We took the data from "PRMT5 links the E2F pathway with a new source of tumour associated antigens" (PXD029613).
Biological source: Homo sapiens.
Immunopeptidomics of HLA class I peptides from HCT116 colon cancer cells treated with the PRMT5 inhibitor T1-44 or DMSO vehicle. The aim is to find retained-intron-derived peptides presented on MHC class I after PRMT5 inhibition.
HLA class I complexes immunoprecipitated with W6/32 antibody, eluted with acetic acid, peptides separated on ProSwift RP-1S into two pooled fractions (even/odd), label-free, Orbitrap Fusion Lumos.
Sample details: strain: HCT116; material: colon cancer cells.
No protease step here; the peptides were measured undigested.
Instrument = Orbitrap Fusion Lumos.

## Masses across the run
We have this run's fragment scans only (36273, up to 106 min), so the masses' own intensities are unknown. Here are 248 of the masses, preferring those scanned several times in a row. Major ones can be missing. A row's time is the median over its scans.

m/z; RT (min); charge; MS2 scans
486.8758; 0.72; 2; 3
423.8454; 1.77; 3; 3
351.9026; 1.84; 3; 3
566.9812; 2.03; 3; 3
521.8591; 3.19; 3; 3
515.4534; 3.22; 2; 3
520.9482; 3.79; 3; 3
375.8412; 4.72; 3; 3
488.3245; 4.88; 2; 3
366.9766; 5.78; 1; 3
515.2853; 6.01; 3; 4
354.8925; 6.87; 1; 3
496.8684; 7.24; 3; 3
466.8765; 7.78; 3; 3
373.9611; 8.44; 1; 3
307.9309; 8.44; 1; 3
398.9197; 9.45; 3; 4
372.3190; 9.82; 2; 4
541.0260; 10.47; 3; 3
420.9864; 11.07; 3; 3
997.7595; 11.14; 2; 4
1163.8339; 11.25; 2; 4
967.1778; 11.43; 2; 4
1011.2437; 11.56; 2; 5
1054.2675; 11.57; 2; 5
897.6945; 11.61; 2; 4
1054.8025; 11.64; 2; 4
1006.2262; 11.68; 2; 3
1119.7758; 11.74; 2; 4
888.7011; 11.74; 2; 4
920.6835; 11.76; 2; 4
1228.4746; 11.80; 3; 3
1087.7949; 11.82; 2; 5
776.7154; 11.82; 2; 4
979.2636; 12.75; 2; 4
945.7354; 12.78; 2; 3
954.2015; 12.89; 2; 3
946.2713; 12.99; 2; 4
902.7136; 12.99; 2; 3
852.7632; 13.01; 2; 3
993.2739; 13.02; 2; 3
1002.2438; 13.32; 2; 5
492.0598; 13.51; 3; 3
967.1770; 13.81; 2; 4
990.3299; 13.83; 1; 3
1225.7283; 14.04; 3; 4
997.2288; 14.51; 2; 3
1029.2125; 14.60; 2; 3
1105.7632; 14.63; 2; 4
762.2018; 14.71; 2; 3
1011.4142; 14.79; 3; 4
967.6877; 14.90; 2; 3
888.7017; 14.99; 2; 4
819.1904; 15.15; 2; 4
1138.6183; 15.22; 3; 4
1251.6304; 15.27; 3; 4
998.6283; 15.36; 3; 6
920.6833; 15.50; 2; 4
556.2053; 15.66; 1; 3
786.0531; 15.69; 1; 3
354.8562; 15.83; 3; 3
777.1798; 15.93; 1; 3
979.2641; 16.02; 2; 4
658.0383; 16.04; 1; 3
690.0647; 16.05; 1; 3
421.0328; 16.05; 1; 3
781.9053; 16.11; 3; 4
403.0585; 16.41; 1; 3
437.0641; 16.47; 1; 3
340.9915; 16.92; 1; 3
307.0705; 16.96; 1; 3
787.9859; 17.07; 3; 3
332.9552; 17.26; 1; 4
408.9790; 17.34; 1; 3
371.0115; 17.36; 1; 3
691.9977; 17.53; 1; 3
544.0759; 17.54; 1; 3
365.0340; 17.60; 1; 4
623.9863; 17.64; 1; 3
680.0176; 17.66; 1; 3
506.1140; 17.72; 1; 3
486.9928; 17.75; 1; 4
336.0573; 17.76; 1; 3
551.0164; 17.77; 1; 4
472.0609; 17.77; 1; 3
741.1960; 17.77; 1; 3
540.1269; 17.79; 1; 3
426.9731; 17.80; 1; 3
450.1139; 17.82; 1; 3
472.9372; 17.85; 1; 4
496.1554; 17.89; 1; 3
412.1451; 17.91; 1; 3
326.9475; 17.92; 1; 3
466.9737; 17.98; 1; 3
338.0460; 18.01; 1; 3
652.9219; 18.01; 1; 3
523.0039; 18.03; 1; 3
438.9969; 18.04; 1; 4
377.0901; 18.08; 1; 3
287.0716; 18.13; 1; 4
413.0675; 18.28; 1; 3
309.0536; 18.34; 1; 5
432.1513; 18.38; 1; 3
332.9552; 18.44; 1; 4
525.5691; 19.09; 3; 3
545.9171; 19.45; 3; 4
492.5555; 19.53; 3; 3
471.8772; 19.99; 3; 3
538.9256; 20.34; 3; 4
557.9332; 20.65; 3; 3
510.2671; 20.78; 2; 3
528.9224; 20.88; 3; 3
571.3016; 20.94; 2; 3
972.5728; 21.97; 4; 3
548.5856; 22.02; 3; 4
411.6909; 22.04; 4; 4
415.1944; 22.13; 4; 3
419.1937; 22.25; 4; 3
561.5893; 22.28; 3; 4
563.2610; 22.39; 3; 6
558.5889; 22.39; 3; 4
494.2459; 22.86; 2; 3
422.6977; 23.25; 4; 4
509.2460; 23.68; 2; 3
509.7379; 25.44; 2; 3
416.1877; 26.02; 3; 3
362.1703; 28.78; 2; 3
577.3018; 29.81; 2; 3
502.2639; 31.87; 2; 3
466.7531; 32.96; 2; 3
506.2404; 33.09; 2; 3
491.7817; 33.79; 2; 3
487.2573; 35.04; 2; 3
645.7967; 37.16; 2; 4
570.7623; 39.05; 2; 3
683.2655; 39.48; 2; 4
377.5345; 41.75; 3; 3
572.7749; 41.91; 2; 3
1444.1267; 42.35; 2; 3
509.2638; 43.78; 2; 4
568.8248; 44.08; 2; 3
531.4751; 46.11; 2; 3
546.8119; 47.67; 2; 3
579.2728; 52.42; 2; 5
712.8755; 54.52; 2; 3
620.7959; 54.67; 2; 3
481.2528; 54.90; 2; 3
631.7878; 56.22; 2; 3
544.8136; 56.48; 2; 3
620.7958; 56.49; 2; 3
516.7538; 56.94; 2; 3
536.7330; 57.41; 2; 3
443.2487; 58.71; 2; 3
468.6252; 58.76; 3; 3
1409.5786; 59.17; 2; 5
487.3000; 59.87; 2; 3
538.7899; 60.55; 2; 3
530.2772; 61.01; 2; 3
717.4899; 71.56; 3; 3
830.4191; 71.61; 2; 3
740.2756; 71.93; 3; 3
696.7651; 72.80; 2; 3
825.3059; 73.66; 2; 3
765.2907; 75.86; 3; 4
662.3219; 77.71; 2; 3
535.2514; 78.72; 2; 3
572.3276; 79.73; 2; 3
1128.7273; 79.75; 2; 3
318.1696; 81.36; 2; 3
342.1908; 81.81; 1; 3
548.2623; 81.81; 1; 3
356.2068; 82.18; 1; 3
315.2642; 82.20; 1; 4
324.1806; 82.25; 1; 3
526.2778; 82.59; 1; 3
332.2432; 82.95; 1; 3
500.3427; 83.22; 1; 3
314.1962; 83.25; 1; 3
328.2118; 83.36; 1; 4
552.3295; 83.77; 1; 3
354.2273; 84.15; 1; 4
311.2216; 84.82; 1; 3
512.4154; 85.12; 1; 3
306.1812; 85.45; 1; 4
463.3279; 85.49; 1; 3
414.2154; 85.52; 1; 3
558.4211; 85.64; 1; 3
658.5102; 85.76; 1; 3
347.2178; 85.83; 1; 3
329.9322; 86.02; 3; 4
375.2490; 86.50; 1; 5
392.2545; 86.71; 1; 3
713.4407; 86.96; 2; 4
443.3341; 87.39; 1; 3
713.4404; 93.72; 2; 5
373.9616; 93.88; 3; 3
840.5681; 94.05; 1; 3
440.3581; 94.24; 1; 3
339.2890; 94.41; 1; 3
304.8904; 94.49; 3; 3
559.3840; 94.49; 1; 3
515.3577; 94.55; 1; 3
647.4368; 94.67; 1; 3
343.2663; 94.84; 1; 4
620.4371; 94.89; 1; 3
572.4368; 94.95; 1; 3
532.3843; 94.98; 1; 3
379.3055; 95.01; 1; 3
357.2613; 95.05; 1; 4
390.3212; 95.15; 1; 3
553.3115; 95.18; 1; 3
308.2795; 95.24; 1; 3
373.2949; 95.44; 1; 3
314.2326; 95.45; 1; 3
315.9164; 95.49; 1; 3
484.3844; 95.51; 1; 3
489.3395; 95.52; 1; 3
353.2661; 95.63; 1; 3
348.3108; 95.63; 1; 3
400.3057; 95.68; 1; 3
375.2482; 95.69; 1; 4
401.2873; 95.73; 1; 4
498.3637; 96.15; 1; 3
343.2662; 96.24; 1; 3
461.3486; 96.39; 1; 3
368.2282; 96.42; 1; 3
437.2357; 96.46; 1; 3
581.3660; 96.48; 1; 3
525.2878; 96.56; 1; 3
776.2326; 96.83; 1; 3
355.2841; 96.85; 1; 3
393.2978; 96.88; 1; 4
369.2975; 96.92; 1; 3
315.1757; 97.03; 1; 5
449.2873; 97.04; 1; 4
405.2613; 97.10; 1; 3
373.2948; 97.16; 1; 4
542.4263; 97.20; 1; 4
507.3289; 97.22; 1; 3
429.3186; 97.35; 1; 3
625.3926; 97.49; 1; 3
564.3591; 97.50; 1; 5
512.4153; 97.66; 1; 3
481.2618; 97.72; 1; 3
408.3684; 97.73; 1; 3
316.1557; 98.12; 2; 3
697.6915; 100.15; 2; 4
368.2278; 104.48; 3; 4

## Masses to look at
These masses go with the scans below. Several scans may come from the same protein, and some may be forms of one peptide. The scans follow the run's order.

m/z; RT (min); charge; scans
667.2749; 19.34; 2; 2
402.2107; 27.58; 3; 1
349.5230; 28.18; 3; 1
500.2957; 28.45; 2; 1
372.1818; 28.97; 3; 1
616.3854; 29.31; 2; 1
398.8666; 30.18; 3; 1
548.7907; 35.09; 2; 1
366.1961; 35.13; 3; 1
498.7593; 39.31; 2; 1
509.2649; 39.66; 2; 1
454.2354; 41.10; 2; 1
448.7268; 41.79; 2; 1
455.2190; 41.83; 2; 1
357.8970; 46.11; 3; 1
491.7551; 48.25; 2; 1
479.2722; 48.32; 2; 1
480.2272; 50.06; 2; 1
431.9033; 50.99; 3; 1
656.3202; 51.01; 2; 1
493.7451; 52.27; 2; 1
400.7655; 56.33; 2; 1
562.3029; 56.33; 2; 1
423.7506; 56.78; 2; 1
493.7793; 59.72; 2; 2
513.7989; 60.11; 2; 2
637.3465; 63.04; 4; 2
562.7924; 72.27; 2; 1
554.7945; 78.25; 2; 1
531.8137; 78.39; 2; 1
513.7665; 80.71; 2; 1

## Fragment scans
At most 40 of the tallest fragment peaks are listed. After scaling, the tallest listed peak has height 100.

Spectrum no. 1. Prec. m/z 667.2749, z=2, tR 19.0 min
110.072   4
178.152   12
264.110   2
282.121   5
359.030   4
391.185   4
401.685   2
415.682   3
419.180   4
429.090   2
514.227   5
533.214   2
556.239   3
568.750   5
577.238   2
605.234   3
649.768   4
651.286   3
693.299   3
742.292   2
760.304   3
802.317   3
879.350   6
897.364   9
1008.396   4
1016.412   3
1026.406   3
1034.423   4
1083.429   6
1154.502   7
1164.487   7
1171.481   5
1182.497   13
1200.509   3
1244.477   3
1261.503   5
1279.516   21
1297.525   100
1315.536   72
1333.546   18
Proposed sequence: no confident match

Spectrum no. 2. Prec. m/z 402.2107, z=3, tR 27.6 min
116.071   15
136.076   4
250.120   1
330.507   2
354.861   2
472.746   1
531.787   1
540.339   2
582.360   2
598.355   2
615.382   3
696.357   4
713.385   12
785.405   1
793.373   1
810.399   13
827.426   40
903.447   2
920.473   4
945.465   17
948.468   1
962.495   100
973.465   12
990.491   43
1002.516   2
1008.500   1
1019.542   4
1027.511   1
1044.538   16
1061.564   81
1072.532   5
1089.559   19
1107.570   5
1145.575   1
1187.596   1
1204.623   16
Proposed sequence: RERRDNYVP
Estimated probability: 0.99
Not ruled out: none
Annotation: y1 = 116.071, b4 = 598.355, b5 = 713.385, b6 = 827.426, b7 = 990.491, b8 = 1089.559, b5-NH3 = 696.357, b6-NH3 = 810.399, b7-NH3 = 973.465, b8-NH3 = 1072.532, a7 = 962.495, a8 = 1061.564, parent = 1204.623, Y immonium = 136.076

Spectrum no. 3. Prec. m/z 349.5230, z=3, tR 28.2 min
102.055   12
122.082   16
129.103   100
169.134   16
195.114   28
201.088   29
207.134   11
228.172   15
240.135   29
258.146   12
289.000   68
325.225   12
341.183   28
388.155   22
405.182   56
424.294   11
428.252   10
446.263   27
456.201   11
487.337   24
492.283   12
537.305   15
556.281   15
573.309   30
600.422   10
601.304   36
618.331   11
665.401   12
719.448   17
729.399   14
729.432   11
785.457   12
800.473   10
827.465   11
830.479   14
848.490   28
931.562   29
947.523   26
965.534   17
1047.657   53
Proposed sequence: KEM(ox)PVKVEA
Estimated probability: 0.99
Not ruled out: none
Annotation: y4 = 446.263, b2 = 258.146, b3 = 405.182, b5 = 601.304, b6 = 729.399, y2-H2O = 201.088, y4-H2O = 428.252, b2-H2O = 240.135, b3-CH4SO = 341.183, b3-NH3 = 388.155, b5-CH4SO = 537.305, b6-CH4SO = 665.401, a5 = 573.309, internal PVK = 325.225, internal PVKV = 424.294, E immonium = 102.055

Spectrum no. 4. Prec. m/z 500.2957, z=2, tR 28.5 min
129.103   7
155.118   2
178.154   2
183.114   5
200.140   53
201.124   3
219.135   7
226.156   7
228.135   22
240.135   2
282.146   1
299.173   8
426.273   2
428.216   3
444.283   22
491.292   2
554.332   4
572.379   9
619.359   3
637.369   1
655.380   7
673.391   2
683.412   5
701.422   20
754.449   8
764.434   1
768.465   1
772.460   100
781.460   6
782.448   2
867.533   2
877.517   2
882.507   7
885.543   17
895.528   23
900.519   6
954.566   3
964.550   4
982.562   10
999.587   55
Proposed sequence: NLAEKPKTV
Estimated probability: 0.99
Not ruled out: none
Annotation: y2 = 219.135, y4 = 444.283, y5 = 572.379, y6 = 701.422, y7 = 772.460, y8 = 885.543, b2 = 228.135, b3 = 299.173, b4 = 428.216, b7 = 781.460, b8 = 882.507, y2-H2O = 201.124, y4-H2O = 426.273, y6-H2O = 683.412, y7-H2O = 754.449, y8-H2O = 867.533, b3-NH3 = 282.146, b7-NH3 = 764.434, a2 = 200.140, parent-H2O 2+ = 491.292, parent = 999.587, internal KP = 226.156

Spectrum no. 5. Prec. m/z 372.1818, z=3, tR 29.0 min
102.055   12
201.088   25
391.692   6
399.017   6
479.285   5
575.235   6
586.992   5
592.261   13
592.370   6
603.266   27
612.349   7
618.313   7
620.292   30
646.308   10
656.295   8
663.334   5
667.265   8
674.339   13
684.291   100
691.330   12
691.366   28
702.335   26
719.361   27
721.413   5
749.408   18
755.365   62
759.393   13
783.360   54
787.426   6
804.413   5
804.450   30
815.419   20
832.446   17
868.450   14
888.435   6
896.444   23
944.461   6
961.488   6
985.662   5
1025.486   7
Proposed sequence: M(ox)EHNRVLEA
Estimated probability: 0.90
Not ruled out: none
Annotation: b5 = 684.291, b6 = 783.360, b7 = 896.444, b8 = 1025.486, y2-H2O = 201.088, b5-CH4SO = 620.292, b5-NH3 = 667.265, b6-CH4SO = 719.361, b7-CH4SO = 832.446, b8-CH4SO = 961.488, a5 = 656.295, a6 = 755.365, a7 = 868.450, E immonium = 102.055

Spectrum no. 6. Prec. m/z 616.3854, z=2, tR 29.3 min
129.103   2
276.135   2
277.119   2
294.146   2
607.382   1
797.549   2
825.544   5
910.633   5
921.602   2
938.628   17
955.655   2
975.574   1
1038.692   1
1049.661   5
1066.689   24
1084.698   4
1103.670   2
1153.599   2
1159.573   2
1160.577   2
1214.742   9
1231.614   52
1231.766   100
Proposed sequence: KKRKGQVIQF
Estimated probability: 0.99
Not ruled out: none
Annotation: y2 = 294.146, y8 = 975.574, y9 = 1103.670, b7 = 825.544, b8 = 938.628, b9 = 1066.689, y2-H2O = 276.135, y2-NH3 = 277.119, b8-NH3 = 921.602, b9-NH3 = 1049.661, a7 = 797.549, a8 = 910.633, a9 = 1038.692, parent-H2O 2+ = 607.382, parent = 1231.766

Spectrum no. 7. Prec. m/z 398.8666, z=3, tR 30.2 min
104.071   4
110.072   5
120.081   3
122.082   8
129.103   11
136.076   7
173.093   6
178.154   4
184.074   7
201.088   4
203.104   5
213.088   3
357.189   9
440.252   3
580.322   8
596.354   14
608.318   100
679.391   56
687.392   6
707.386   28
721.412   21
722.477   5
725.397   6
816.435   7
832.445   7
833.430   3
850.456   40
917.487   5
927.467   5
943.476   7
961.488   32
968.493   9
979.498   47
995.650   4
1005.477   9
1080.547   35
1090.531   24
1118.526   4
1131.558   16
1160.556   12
Proposed sequence: NTEENRRLY
Estimated probability: 0.99
Not ruled out: none
Annotation: y5 = 721.412, y6 = 850.456, y7 = 979.498, y8 = 1080.547, y6-H2O = 832.445, y6-NH3 = 833.430, y7-H2O = 961.488, Y immonium = 136.076

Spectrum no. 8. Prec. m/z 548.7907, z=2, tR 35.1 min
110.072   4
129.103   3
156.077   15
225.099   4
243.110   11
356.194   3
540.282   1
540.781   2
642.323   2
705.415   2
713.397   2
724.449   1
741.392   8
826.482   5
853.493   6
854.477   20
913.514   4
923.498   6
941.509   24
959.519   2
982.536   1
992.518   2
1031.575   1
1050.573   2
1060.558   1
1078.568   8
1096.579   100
Proposed sequence: NEERLVISH
Estimated probability: 0.99
Not ruled out: none
Annotation: y1 = 156.077, y2 = 243.110, y3 = 356.194, y6 = 724.449, y7 = 853.493, y8 = 982.536, b5 = 642.323, b6 = 741.392, b7 = 854.477, b8 = 941.509, y2-H2O = 225.099, b8-H2O = 923.498, a6 = 713.397, a7 = 826.482, a8 = 913.514, parent-NH3 2+ = 540.282, parent = 1096.579, H immonium = 110.072

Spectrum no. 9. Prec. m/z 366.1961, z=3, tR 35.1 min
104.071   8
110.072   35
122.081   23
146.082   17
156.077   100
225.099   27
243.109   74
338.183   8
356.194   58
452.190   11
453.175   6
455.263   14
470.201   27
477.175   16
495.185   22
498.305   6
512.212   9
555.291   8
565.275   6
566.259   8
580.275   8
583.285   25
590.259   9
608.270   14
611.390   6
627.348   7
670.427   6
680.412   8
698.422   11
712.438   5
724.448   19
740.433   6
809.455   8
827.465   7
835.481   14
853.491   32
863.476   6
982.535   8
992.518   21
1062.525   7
The same neutral mass as scan 8, at another charge and at about the same time. The peaks in common include scan 8's y1, y2, y3, y6, y7 and y8.
Proposed sequence: NEERLVISH
Estimated probability: 0.99
Not ruled out: none
Annotation: y1 = 156.077, y2 = 243.109, y3 = 356.194, y4 = 455.263, y6 = 724.448, y7 = 853.491, y8 = 982.535, y2-H2O = 225.099, y3-H2O = 338.183, y7-H2O = 835.481, b4-NH3 = 512.212, internal ERLV = 498.305, H immonium = 110.072

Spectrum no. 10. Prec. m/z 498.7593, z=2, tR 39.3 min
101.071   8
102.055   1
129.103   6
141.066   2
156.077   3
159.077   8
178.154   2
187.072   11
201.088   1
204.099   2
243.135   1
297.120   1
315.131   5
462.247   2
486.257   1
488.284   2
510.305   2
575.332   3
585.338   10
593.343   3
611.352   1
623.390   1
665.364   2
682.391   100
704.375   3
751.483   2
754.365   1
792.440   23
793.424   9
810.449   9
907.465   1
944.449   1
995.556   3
Proposed sequence: GEQPPRLEA
Estimated probability: 0.99
Not ruled out: none
Annotation: y4 = 488.284, y5 = 585.338, y6 = 682.391, y7 = 810.449, b2 = 187.072, b3 = 315.131, b8 = 907.465, y2-H2O = 201.088, y6-NH3 = 665.364, y7-H2O = 792.440, y7-NH3 = 793.424, b3-H2O = 297.120, a2 = 159.077, internal LE = 243.135, internal PPRLE = 593.343, Q immonium = 101.071, E immonium = 102.055
Probable co-eluting peptide: DEKILIQH/2 at m/z 498.28, with y1 = 156.077, b4 = 486.257, y4 = 510.305, y5 = 623.390, y6 = 751.483

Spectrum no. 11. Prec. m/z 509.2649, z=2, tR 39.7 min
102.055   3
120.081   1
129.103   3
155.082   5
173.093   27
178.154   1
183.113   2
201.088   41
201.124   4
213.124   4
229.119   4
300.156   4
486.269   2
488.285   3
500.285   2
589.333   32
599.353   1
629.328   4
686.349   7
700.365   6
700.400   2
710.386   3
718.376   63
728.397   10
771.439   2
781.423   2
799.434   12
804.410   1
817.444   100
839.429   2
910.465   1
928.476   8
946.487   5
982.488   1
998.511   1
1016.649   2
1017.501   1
Proposed sequence: AEVETRIEA
Estimated probability: 0.99
Not ruled out: none
Annotation: y4 = 488.285, y5 = 589.333, y6 = 718.376, y7 = 817.444, y8 = 946.487, b2 = 201.088, b3 = 300.156, b6 = 686.349, b7 = 799.434, b8 = 928.476, y6-H2O = 700.365, b7-H2O = 781.423, b8-H2O = 910.465, a2 = 173.093, a7 = 771.439, internal EV-CO = 201.124, internal EV = 229.119, internal VETR = 486.269, internal ETRI = 500.285, E immonium = 102.055

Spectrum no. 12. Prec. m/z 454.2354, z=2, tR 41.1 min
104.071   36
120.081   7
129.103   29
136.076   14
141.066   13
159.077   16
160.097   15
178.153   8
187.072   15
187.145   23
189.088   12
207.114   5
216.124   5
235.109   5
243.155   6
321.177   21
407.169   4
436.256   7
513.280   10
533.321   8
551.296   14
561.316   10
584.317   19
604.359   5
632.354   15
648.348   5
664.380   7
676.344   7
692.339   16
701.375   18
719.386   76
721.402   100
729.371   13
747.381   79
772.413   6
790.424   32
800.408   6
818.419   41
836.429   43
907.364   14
Proposed sequence: ADGLRAYAA
Estimated probability: 0.99
Not ruled out: none
Annotation: y5 = 551.296, y6 = 664.380, y7 = 721.402, y8 = 836.429, b2 = 187.072, b5 = 513.280, b6 = 584.317, b7 = 747.381, b8 = 818.419, b7-H2O = 729.371, b8-H2O = 800.408, a2 = 159.077, a7 = 719.386, a8 = 790.424, internal AY-CO = 207.114, internal AY = 235.109, Y immonium = 136.076

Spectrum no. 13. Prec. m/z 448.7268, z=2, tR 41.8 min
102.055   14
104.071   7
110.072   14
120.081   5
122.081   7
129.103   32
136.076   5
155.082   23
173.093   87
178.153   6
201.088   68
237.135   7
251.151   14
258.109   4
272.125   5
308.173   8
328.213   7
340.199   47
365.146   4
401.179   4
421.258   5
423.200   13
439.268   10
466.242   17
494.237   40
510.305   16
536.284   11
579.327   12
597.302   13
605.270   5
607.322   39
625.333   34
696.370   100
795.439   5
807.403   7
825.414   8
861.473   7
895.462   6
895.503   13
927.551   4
Proposed sequence: AEADAVHLA
Estimated probability: 0.99
Not ruled out: none
Annotation: y3 = 340.199, y4 = 439.268, y5 = 510.305, y6 = 625.333, y7 = 696.370, y8 = 825.414, b2 = 201.088, b3 = 272.125, b8 = 807.403, y4-H2O = 421.258, y6-H2O = 607.322, a2 = 173.093, internal VH = 237.135, internal HL = 251.151, internal ADA = 258.109, internal AVH = 308.173, internal DAVH = 423.200, E immonium = 102.055, H immonium = 110.072

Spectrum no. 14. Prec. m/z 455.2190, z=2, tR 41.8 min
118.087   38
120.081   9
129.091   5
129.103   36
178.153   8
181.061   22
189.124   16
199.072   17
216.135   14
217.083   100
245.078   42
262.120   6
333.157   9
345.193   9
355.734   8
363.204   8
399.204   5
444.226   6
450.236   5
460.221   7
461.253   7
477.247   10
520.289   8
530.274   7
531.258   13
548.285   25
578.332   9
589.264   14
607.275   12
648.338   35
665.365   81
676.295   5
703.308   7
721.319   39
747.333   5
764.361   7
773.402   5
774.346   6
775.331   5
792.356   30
Proposed sequence: DESKFNAV
Estimated probability: 0.99
Not ruled out: none
Annotation: y1 = 118.087, y2 = 189.124, y4 = 450.236, y5 = 578.332, y6 = 665.365, b2 = 245.078, b5 = 607.275, b6 = 721.319, b7 = 792.356, y6-NH3 = 648.338, b5-H2O = 589.264, b6-H2O = 703.308, b7-H2O = 774.346, b7-NH3 = 775.331, a2 = 217.083, a7 = 764.361, internal SK = 216.135, internal FN = 262.120, internal FNA = 333.157, internal SKF-H2O = 345.193, internal SKF = 363.204, internal KFNA = 461.253, internal SKFN = 477.247, F immonium = 120.081

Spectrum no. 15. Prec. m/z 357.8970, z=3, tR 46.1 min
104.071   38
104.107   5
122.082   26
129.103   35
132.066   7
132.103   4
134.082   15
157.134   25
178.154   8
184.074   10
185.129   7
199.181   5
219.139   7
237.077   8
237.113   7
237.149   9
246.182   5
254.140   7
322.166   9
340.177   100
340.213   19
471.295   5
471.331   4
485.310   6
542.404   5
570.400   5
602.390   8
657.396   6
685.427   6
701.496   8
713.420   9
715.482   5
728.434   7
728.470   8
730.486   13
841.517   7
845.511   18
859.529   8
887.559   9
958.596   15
Proposed sequence: ALADTKKIVL
Estimated probability: 0.90
Not ruled out: none
Annotation: y1 = 132.103, y6 = 701.496, y8 = 887.559, b2 = 185.129, b7 = 728.434, b8 = 841.517, a2 = 157.134

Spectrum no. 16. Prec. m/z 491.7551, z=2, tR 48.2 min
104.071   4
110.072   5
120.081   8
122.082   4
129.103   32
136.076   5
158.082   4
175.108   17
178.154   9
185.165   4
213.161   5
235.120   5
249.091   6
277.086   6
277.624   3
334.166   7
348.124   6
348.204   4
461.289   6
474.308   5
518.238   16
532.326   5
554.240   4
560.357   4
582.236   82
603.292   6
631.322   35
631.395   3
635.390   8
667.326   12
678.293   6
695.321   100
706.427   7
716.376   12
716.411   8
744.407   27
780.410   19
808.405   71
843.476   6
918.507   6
Proposed sequence: M(ox)EAPHIIVG
Estimated probability: 0.99
Not ruled out: none
Annotation: y2 = 175.108, y6 = 635.390, y7 = 706.427, b2 = 277.086, b3 = 348.124, b5 = 582.236, b6 = 695.321, b7 = 808.405, b5-CH4SO = 518.238, b6-CH4SO = 631.322, b7-CH4SO = 744.407, b8-CH4SO = 843.476, a2 = 249.091, a5 = 554.240, a6 = 667.326, a7 = 780.410, internal IV-CO = 185.165, internal IV = 213.161, internal PH = 235.120, internal PHI = 348.204, internal PHII = 461.289, internal PHIIV = 560.357, H immonium = 110.072

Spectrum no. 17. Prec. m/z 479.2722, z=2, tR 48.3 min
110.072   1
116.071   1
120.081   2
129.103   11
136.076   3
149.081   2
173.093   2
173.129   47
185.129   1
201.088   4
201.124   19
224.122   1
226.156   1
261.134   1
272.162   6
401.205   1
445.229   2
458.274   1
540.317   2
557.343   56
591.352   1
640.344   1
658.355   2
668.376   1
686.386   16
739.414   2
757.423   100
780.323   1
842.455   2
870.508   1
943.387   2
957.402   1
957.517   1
Proposed sequence: SLAEPRVSV
Estimated probability: 0.99
Not ruled out: none
Annotation: y5 = 557.343, y6 = 686.386, y7 = 757.423, y8 = 870.508, b2 = 201.124, b3 = 272.162, b4 = 401.205, y5-NH3 = 540.317, y6-H2O = 668.376, y7-H2O = 739.414, a2 = 173.129, internal AE-CO = 173.093, internal LA = 185.129, internal AE = 201.088

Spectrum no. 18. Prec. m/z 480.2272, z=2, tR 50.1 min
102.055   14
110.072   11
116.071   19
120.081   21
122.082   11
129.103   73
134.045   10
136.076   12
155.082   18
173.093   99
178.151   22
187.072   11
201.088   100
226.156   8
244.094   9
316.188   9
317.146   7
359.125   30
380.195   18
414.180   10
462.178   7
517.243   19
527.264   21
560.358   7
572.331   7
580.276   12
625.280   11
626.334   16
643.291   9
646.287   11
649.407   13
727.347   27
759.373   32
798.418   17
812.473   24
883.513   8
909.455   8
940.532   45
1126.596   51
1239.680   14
Proposed sequence: AEIEHFVD
Estimated probability: 0.99
Not ruled out: none
Annotation: y1 = 134.045, y4 = 517.243, y5 = 646.287, y6 = 759.373, y6 2+ = 380.195, b2 = 201.088, b5 = 580.276, b6 = 727.347, a2 = 173.093, internal EHF = 414.180, internal IEHF = 527.264, E immonium = 102.055, H immonium = 110.072, F immonium = 120.081

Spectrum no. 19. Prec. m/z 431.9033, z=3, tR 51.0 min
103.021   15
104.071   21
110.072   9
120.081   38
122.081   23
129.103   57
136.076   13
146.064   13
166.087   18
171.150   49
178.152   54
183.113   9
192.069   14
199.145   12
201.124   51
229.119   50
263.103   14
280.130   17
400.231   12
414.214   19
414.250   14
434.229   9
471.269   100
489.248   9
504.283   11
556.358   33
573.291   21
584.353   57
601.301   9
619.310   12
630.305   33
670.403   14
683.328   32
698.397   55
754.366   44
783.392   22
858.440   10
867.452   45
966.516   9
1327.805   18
Proposed sequence: VVEVLAGHGHLY
Estimated probability: 0.99
Not ruled out: none
Annotation: y4 = 489.248, y6 = 683.328, y7 = 754.366, y8 = 867.452, y8 2+ = 434.229, y9 = 966.516, b2 = 199.145, y3-H2O = 414.214, a2 = 171.150, H immonium = 110.072, Y immonium = 136.076

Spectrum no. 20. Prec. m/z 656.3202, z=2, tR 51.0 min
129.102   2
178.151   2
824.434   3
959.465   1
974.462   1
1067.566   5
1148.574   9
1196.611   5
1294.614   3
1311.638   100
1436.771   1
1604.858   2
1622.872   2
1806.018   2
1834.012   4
Proposed sequence: DESRPLFERY
Estimated probability: 0.90
Not ruled out: none
Annotation: y6 = 824.434, y8 = 1067.566, y9 = 1196.611, b8 = 974.462, parent = 1311.638

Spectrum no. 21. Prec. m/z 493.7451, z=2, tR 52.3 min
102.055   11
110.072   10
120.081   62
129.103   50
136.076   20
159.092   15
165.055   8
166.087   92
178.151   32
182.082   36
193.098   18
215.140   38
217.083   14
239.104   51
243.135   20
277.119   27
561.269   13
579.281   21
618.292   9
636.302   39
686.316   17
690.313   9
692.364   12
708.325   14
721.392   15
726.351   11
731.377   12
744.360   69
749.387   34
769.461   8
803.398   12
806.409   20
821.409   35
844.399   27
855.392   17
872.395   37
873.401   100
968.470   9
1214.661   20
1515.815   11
Proposed sequence: LEKSFSEF
Estimated probability: 0.99
Not ruled out: none
Annotation: y1 = 166.087, y6 = 744.360, y7 = 873.401, b2 = 243.135, b6 = 692.364, b7 = 821.409, y2-H2O = 277.119, y6-H2O = 726.351, y7-H2O = 855.392, b7-H2O = 803.398, a2 = 215.140, internal SE = 217.083, E immonium = 102.055, F immonium = 120.081

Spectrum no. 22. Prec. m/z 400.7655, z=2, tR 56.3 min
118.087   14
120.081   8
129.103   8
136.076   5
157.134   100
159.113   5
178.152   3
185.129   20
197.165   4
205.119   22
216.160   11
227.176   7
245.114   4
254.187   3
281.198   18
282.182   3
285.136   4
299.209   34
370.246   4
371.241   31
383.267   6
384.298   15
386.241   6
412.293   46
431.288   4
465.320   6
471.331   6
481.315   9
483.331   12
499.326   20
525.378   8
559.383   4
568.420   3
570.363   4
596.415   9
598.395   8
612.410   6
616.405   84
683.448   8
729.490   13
Proposed sequence: ALGKILSV
Estimated probability: 0.99
Not ruled out: none
Annotation: y1 = 118.087, y2 = 205.119, y4 = 431.288, y5 = 559.383, y6 = 616.405, y7 = 729.490, b2 = 185.129, b4 = 370.246, b5 = 483.331, b6 = 596.415, b7 = 683.448, y6-H2O = 598.395, b5-H2O = 465.320, a2 = 157.134, a6 = 568.420, internal IL = 227.176, internal LGK = 299.209, internal LGKI = 412.293

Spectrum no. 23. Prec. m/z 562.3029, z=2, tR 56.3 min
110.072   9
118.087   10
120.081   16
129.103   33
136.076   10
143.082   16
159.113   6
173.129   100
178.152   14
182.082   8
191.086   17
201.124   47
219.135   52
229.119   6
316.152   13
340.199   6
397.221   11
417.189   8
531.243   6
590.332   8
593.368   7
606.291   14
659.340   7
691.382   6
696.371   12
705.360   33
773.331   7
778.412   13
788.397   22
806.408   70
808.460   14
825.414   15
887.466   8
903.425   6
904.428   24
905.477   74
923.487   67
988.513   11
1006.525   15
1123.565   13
Proposed sequence: SLDSQKFVTV
Estimated probability: 0.99
Not ruled out: none
Annotation: y1 = 118.087, y2 = 219.135, y5 = 593.368, y7 = 808.460, y8 = 923.487, b2 = 201.124, b3 = 316.152, b5 = 531.243, b6 = 659.340, b7 = 806.408, b8 = 905.477, b9 = 1006.525, b7-H2O = 788.397, b8-H2O = 887.466, b9-H2O = 988.513, a2 = 173.129, a7 = 778.412, internal LD = 229.119, F immonium = 120.081

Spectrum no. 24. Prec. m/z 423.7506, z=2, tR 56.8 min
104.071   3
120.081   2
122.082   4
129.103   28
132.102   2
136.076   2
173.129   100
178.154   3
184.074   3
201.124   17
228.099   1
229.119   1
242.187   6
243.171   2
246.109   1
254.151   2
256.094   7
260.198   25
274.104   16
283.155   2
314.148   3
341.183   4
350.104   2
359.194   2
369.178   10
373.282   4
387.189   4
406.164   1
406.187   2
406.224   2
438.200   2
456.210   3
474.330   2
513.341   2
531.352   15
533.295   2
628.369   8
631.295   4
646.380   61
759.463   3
Proposed sequence: SLDGTIKL
Estimated probability: 0.99
Not ruled out: none
Annotation: y1 = 132.102, y2 = 260.198, y3 = 373.282, y4 = 474.330, y5 = 531.352, y6 = 646.380, y7 = 759.463, b2 = 201.124, y2-H2O = 242.187, y2-NH3 = 243.171, y5-H2O = 513.341, y6-H2O = 628.369, b5-H2O = 456.210, a2 = 173.129, internal LD = 229.119, internal DGT-H2O = 256.094, internal DGT = 274.104, internal LDGT = 387.189

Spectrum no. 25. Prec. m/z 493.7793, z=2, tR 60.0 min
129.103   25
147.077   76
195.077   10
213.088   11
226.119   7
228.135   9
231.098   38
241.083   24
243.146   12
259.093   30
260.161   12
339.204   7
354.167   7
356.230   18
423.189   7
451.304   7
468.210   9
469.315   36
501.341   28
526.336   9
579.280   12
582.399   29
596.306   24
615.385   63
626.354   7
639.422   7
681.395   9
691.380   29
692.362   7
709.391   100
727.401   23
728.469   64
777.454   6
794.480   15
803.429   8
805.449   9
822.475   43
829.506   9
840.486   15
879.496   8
Proposed sequence: EELNKLIQ
Estimated probability: 0.99
Not ruled out: none
Annotation: y1 = 147.077, y2 = 260.161, y4 = 501.341, y5 = 615.385, y6 = 728.469, b2 = 259.093, b6 = 727.401, b7 = 840.486, b2-H2O = 241.083, b3-H2O = 354.167, b4-H2O = 468.210, b5-H2O = 596.306, b6-H2O = 709.391, b7-H2O = 822.475, a2 = 231.098, internal LN = 228.135, internal NK = 243.146, internal LNK = 356.230, internal LNKL = 469.315

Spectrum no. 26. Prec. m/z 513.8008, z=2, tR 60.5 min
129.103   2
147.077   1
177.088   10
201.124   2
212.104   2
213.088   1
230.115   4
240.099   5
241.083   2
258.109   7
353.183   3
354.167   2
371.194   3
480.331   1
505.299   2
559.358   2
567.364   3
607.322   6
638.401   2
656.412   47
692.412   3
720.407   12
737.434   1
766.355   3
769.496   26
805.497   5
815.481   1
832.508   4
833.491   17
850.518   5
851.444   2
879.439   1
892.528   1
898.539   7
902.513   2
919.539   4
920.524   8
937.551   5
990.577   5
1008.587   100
Proposed sequence: QELPRLLSA
Estimated probability: 0.99
Not ruled out: none
Annotation: y2 = 177.088, y5 = 559.358, y6 = 656.412, y7 = 769.496, y8 = 898.539, b2 = 258.109, b3 = 371.194, b6 = 737.434, b7 = 850.518, b8 = 937.551, y6-H2O = 638.401, b2-H2O = 240.099, b2-NH3 = 241.083, b3-H2O = 353.183, b3-NH3 = 354.167, b5-NH3 = 607.322, b6-NH3 = 720.407, b7-H2O = 832.508, b7-NH3 = 833.491, b8-H2O = 919.539, b8-NH3 = 920.524, a2 = 230.115, internal LS = 201.124, internal LPRL = 480.331, internal PRLLS = 567.364

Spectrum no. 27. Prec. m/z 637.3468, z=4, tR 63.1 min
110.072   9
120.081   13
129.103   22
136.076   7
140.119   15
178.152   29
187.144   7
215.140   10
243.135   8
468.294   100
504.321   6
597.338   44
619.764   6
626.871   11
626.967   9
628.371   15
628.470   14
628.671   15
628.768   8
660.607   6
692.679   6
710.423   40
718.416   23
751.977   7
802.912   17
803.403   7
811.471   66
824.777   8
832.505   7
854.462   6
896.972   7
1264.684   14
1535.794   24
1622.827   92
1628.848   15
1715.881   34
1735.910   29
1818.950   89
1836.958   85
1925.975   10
Proposed sequence: KIYVVDLSNERAM(ox)SLTIEPRPV
Estimated probability: 0.99
Not ruled out: none
Annotation: y2 = 215.140, y4 = 468.294, y5 = 597.338, y6 = 710.423, y7 = 811.471, y14 = 1628.848, y15 = 1715.881, b4 = 504.321, b6 = 718.416, b13 = 1535.794, b14 = 1622.827, b15 = 1735.910, b16 = 1836.958, y17-H2O = 1925.975, b14-H2O 2+ = 802.912, b14-NH3 2+ = 803.403, b16-H2O = 1818.950, internal IE = 243.135, Y immonium = 136.076

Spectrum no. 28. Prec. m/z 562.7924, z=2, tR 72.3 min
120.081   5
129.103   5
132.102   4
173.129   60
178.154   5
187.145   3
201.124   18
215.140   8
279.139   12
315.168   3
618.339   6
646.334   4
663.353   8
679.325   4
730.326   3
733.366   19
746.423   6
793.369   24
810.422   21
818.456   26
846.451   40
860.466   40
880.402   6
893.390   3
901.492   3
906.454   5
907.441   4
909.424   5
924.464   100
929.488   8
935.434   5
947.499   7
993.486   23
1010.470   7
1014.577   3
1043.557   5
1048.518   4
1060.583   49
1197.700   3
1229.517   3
Proposed sequence: SLNFRDIM(ox)L
Estimated probability: 0.99
Not ruled out: none
Annotation: y1 = 132.102, y2 = 279.139, y5 = 663.353, y6 = 810.422, y7 = 924.464, b2 = 201.124, b3 = 315.168, b5 = 618.339, b6 = 733.366, b7 = 846.451, b8 = 993.486, y2-CH4SO = 215.140, y6-CH4SO = 746.423, y7-CH4SO = 860.466, y7-H2O = 906.454, y7-NH3 = 907.441, b8-CH4SO = 929.488, a2 = 173.129, a7 = 818.456, F immonium = 120.081

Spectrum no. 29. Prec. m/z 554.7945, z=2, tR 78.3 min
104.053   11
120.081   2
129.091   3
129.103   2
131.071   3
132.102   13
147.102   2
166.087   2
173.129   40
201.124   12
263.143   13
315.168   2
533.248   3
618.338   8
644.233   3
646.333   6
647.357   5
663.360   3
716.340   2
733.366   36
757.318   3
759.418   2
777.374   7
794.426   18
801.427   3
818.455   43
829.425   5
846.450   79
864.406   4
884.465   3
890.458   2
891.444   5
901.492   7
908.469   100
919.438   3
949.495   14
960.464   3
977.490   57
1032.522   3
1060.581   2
Compared with scan 28, the neutral mass is about 16.00 Da lighter. Recurring here: that scan's b2, b3, b5, b6, b7 and y1. Moved by the same mass: scan 28's b8 to 977.490, y2 to 263.143, y5 to 647.357, y6 to 794.426, y7 to 908.469.
Proposed sequence: SLNFRDIML
Estimated probability: 0.99
Not ruled out: none
Annotation: y1 = 132.102, y2 = 263.143, y5 = 647.357, y6 = 794.426, y7 = 908.469, b2 = 201.124, b3 = 315.168, b5 = 618.338, b6 = 733.366, b7 = 846.450, b8 = 977.490, y7-H2O = 890.458, y7-NH3 = 891.444, b6-NH3 = 716.340, b7-NH3 = 829.425, b8-NH3 = 960.464, a2 = 173.129, a7 = 818.455, a8 = 949.495, internal NFRD = 533.248, M immonium = 104.053, F immonium = 120.081

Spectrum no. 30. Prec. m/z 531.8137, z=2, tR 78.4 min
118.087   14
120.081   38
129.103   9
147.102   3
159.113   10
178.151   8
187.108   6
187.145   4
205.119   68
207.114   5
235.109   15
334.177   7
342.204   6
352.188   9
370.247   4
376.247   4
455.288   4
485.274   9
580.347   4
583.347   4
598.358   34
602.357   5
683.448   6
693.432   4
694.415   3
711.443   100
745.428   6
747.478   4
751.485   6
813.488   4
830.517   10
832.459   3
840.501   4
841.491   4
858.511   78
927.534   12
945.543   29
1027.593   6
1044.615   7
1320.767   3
Proposed sequence: KQLDLLFSV
Estimated probability: 0.99
Not ruled out: none
Annotation: y1 = 118.087, y2 = 205.119, y3 = 352.188, b3 = 370.247, b4 = 485.274, b5 = 598.358, b6 = 711.443, b7 = 858.511, b8 = 945.543, y2-H2O = 187.108, y3-H2O = 334.177, b5-H2O = 580.347, b6-H2O = 693.432, b6-NH3 = 694.415, b7-H2O = 840.501, b7-NH3 = 841.491, b8-H2O = 927.534, a6 = 683.448, a7 = 830.517, internal FS-CO = 207.114, internal FS = 235.109, internal LDL = 342.204, internal LDLL = 455.288, F immonium = 120.081

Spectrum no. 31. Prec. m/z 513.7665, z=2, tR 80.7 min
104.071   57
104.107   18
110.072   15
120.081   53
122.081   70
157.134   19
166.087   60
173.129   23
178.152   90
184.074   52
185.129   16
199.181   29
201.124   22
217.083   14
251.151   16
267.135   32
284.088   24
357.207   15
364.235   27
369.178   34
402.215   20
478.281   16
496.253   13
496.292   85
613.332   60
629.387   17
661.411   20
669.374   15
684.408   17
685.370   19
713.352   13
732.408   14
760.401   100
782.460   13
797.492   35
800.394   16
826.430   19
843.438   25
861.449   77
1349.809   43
Proposed sequence: DERVLFTF
Estimated probability: 0.98
Not ruled out: none
Annotation: y1 = 166.087, y2 = 267.135, y6 = 782.460, b5 = 613.332, b6 = 760.401, b7 = 861.449, b7-H2O = 843.438, a2 = 217.083, a6 = 732.408, F immonium = 120.081

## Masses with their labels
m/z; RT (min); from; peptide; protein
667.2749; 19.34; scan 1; unlabelled; -
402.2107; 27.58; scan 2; RERRDNYVP; RPS17
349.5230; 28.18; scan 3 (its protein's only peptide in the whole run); KEM(ox)PVKVEA; IPO8 (rests on one peptide)
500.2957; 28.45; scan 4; NLAEKPKTV; ECPAS
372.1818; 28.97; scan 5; M(ox)EHNRVLEA; FASN
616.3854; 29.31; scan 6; KKRKGQVIQF; RPL36A (or a close relative)
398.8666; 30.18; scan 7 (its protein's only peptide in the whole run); NTEENRRLY; ALDOC (rests on one peptide)
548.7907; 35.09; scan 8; NEERLVISH; PCNX3
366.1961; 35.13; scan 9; NEERLVISH; PCNX3
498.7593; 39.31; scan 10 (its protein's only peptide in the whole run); GEQPPRLEA; CEP68 (rests on one peptide)
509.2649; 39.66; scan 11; AEVETRIEA; EXOC2
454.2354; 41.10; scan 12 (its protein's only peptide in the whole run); ADGLRAYAA; P3H3 (rests on one peptide)
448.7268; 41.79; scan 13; AEADAVHLA; RAB36
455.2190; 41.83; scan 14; DESKFNAV; ANXA11
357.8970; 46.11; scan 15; ALADTKKIVL; ANAPC4
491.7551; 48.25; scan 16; M(ox)EAPHIIVG; EIF4A1
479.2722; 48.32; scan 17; SLAEPRVSV; FASN
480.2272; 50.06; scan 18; AEIEHFVD; GARS1
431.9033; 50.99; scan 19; VVEVLAGHGHLY; FASN
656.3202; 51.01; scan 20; DESRPLFERY; DOHH
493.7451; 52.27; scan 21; LEKSFSEF; HNRNPR
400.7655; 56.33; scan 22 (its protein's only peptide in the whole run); ALGKILSV; FADS1 (rests on one peptide)
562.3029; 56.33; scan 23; SLDSQKFVTV; SPG11
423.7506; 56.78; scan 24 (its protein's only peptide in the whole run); SLDGTIKL; WDR75 (rests on one peptide)
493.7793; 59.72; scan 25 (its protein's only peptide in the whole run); EELNKLIQ; MB21D2 (rests on one peptide)
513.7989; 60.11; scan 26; QELPRLLSA; FASN
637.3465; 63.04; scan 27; KIYVVDLSNERAM(ox)SLTIEPRPV; CDCP1
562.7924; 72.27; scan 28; SLNFRDIM(ox)L; FASN
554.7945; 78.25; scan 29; SLNFRDIML; FASN
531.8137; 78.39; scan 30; KQLDLLFSV; CDCP1
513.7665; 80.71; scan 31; DERVLFTF; TCAF1

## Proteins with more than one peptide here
- Scans 5, 17, 19, 26, 28 and 29: 5 peptides of Fatty acid synthase (FASN, P49327). These scans cover residues 1176-1184, 1242-1253, 1570-1578, 2378-2386 and 2500-2508 of its 2511 residues.
- Scans 27 and 30: 2 peptides of CUB domain-containing protein 1 (CDCP1, Q9H5V8). These scans cover residues 343-364 and 649-657 of its 836 residues.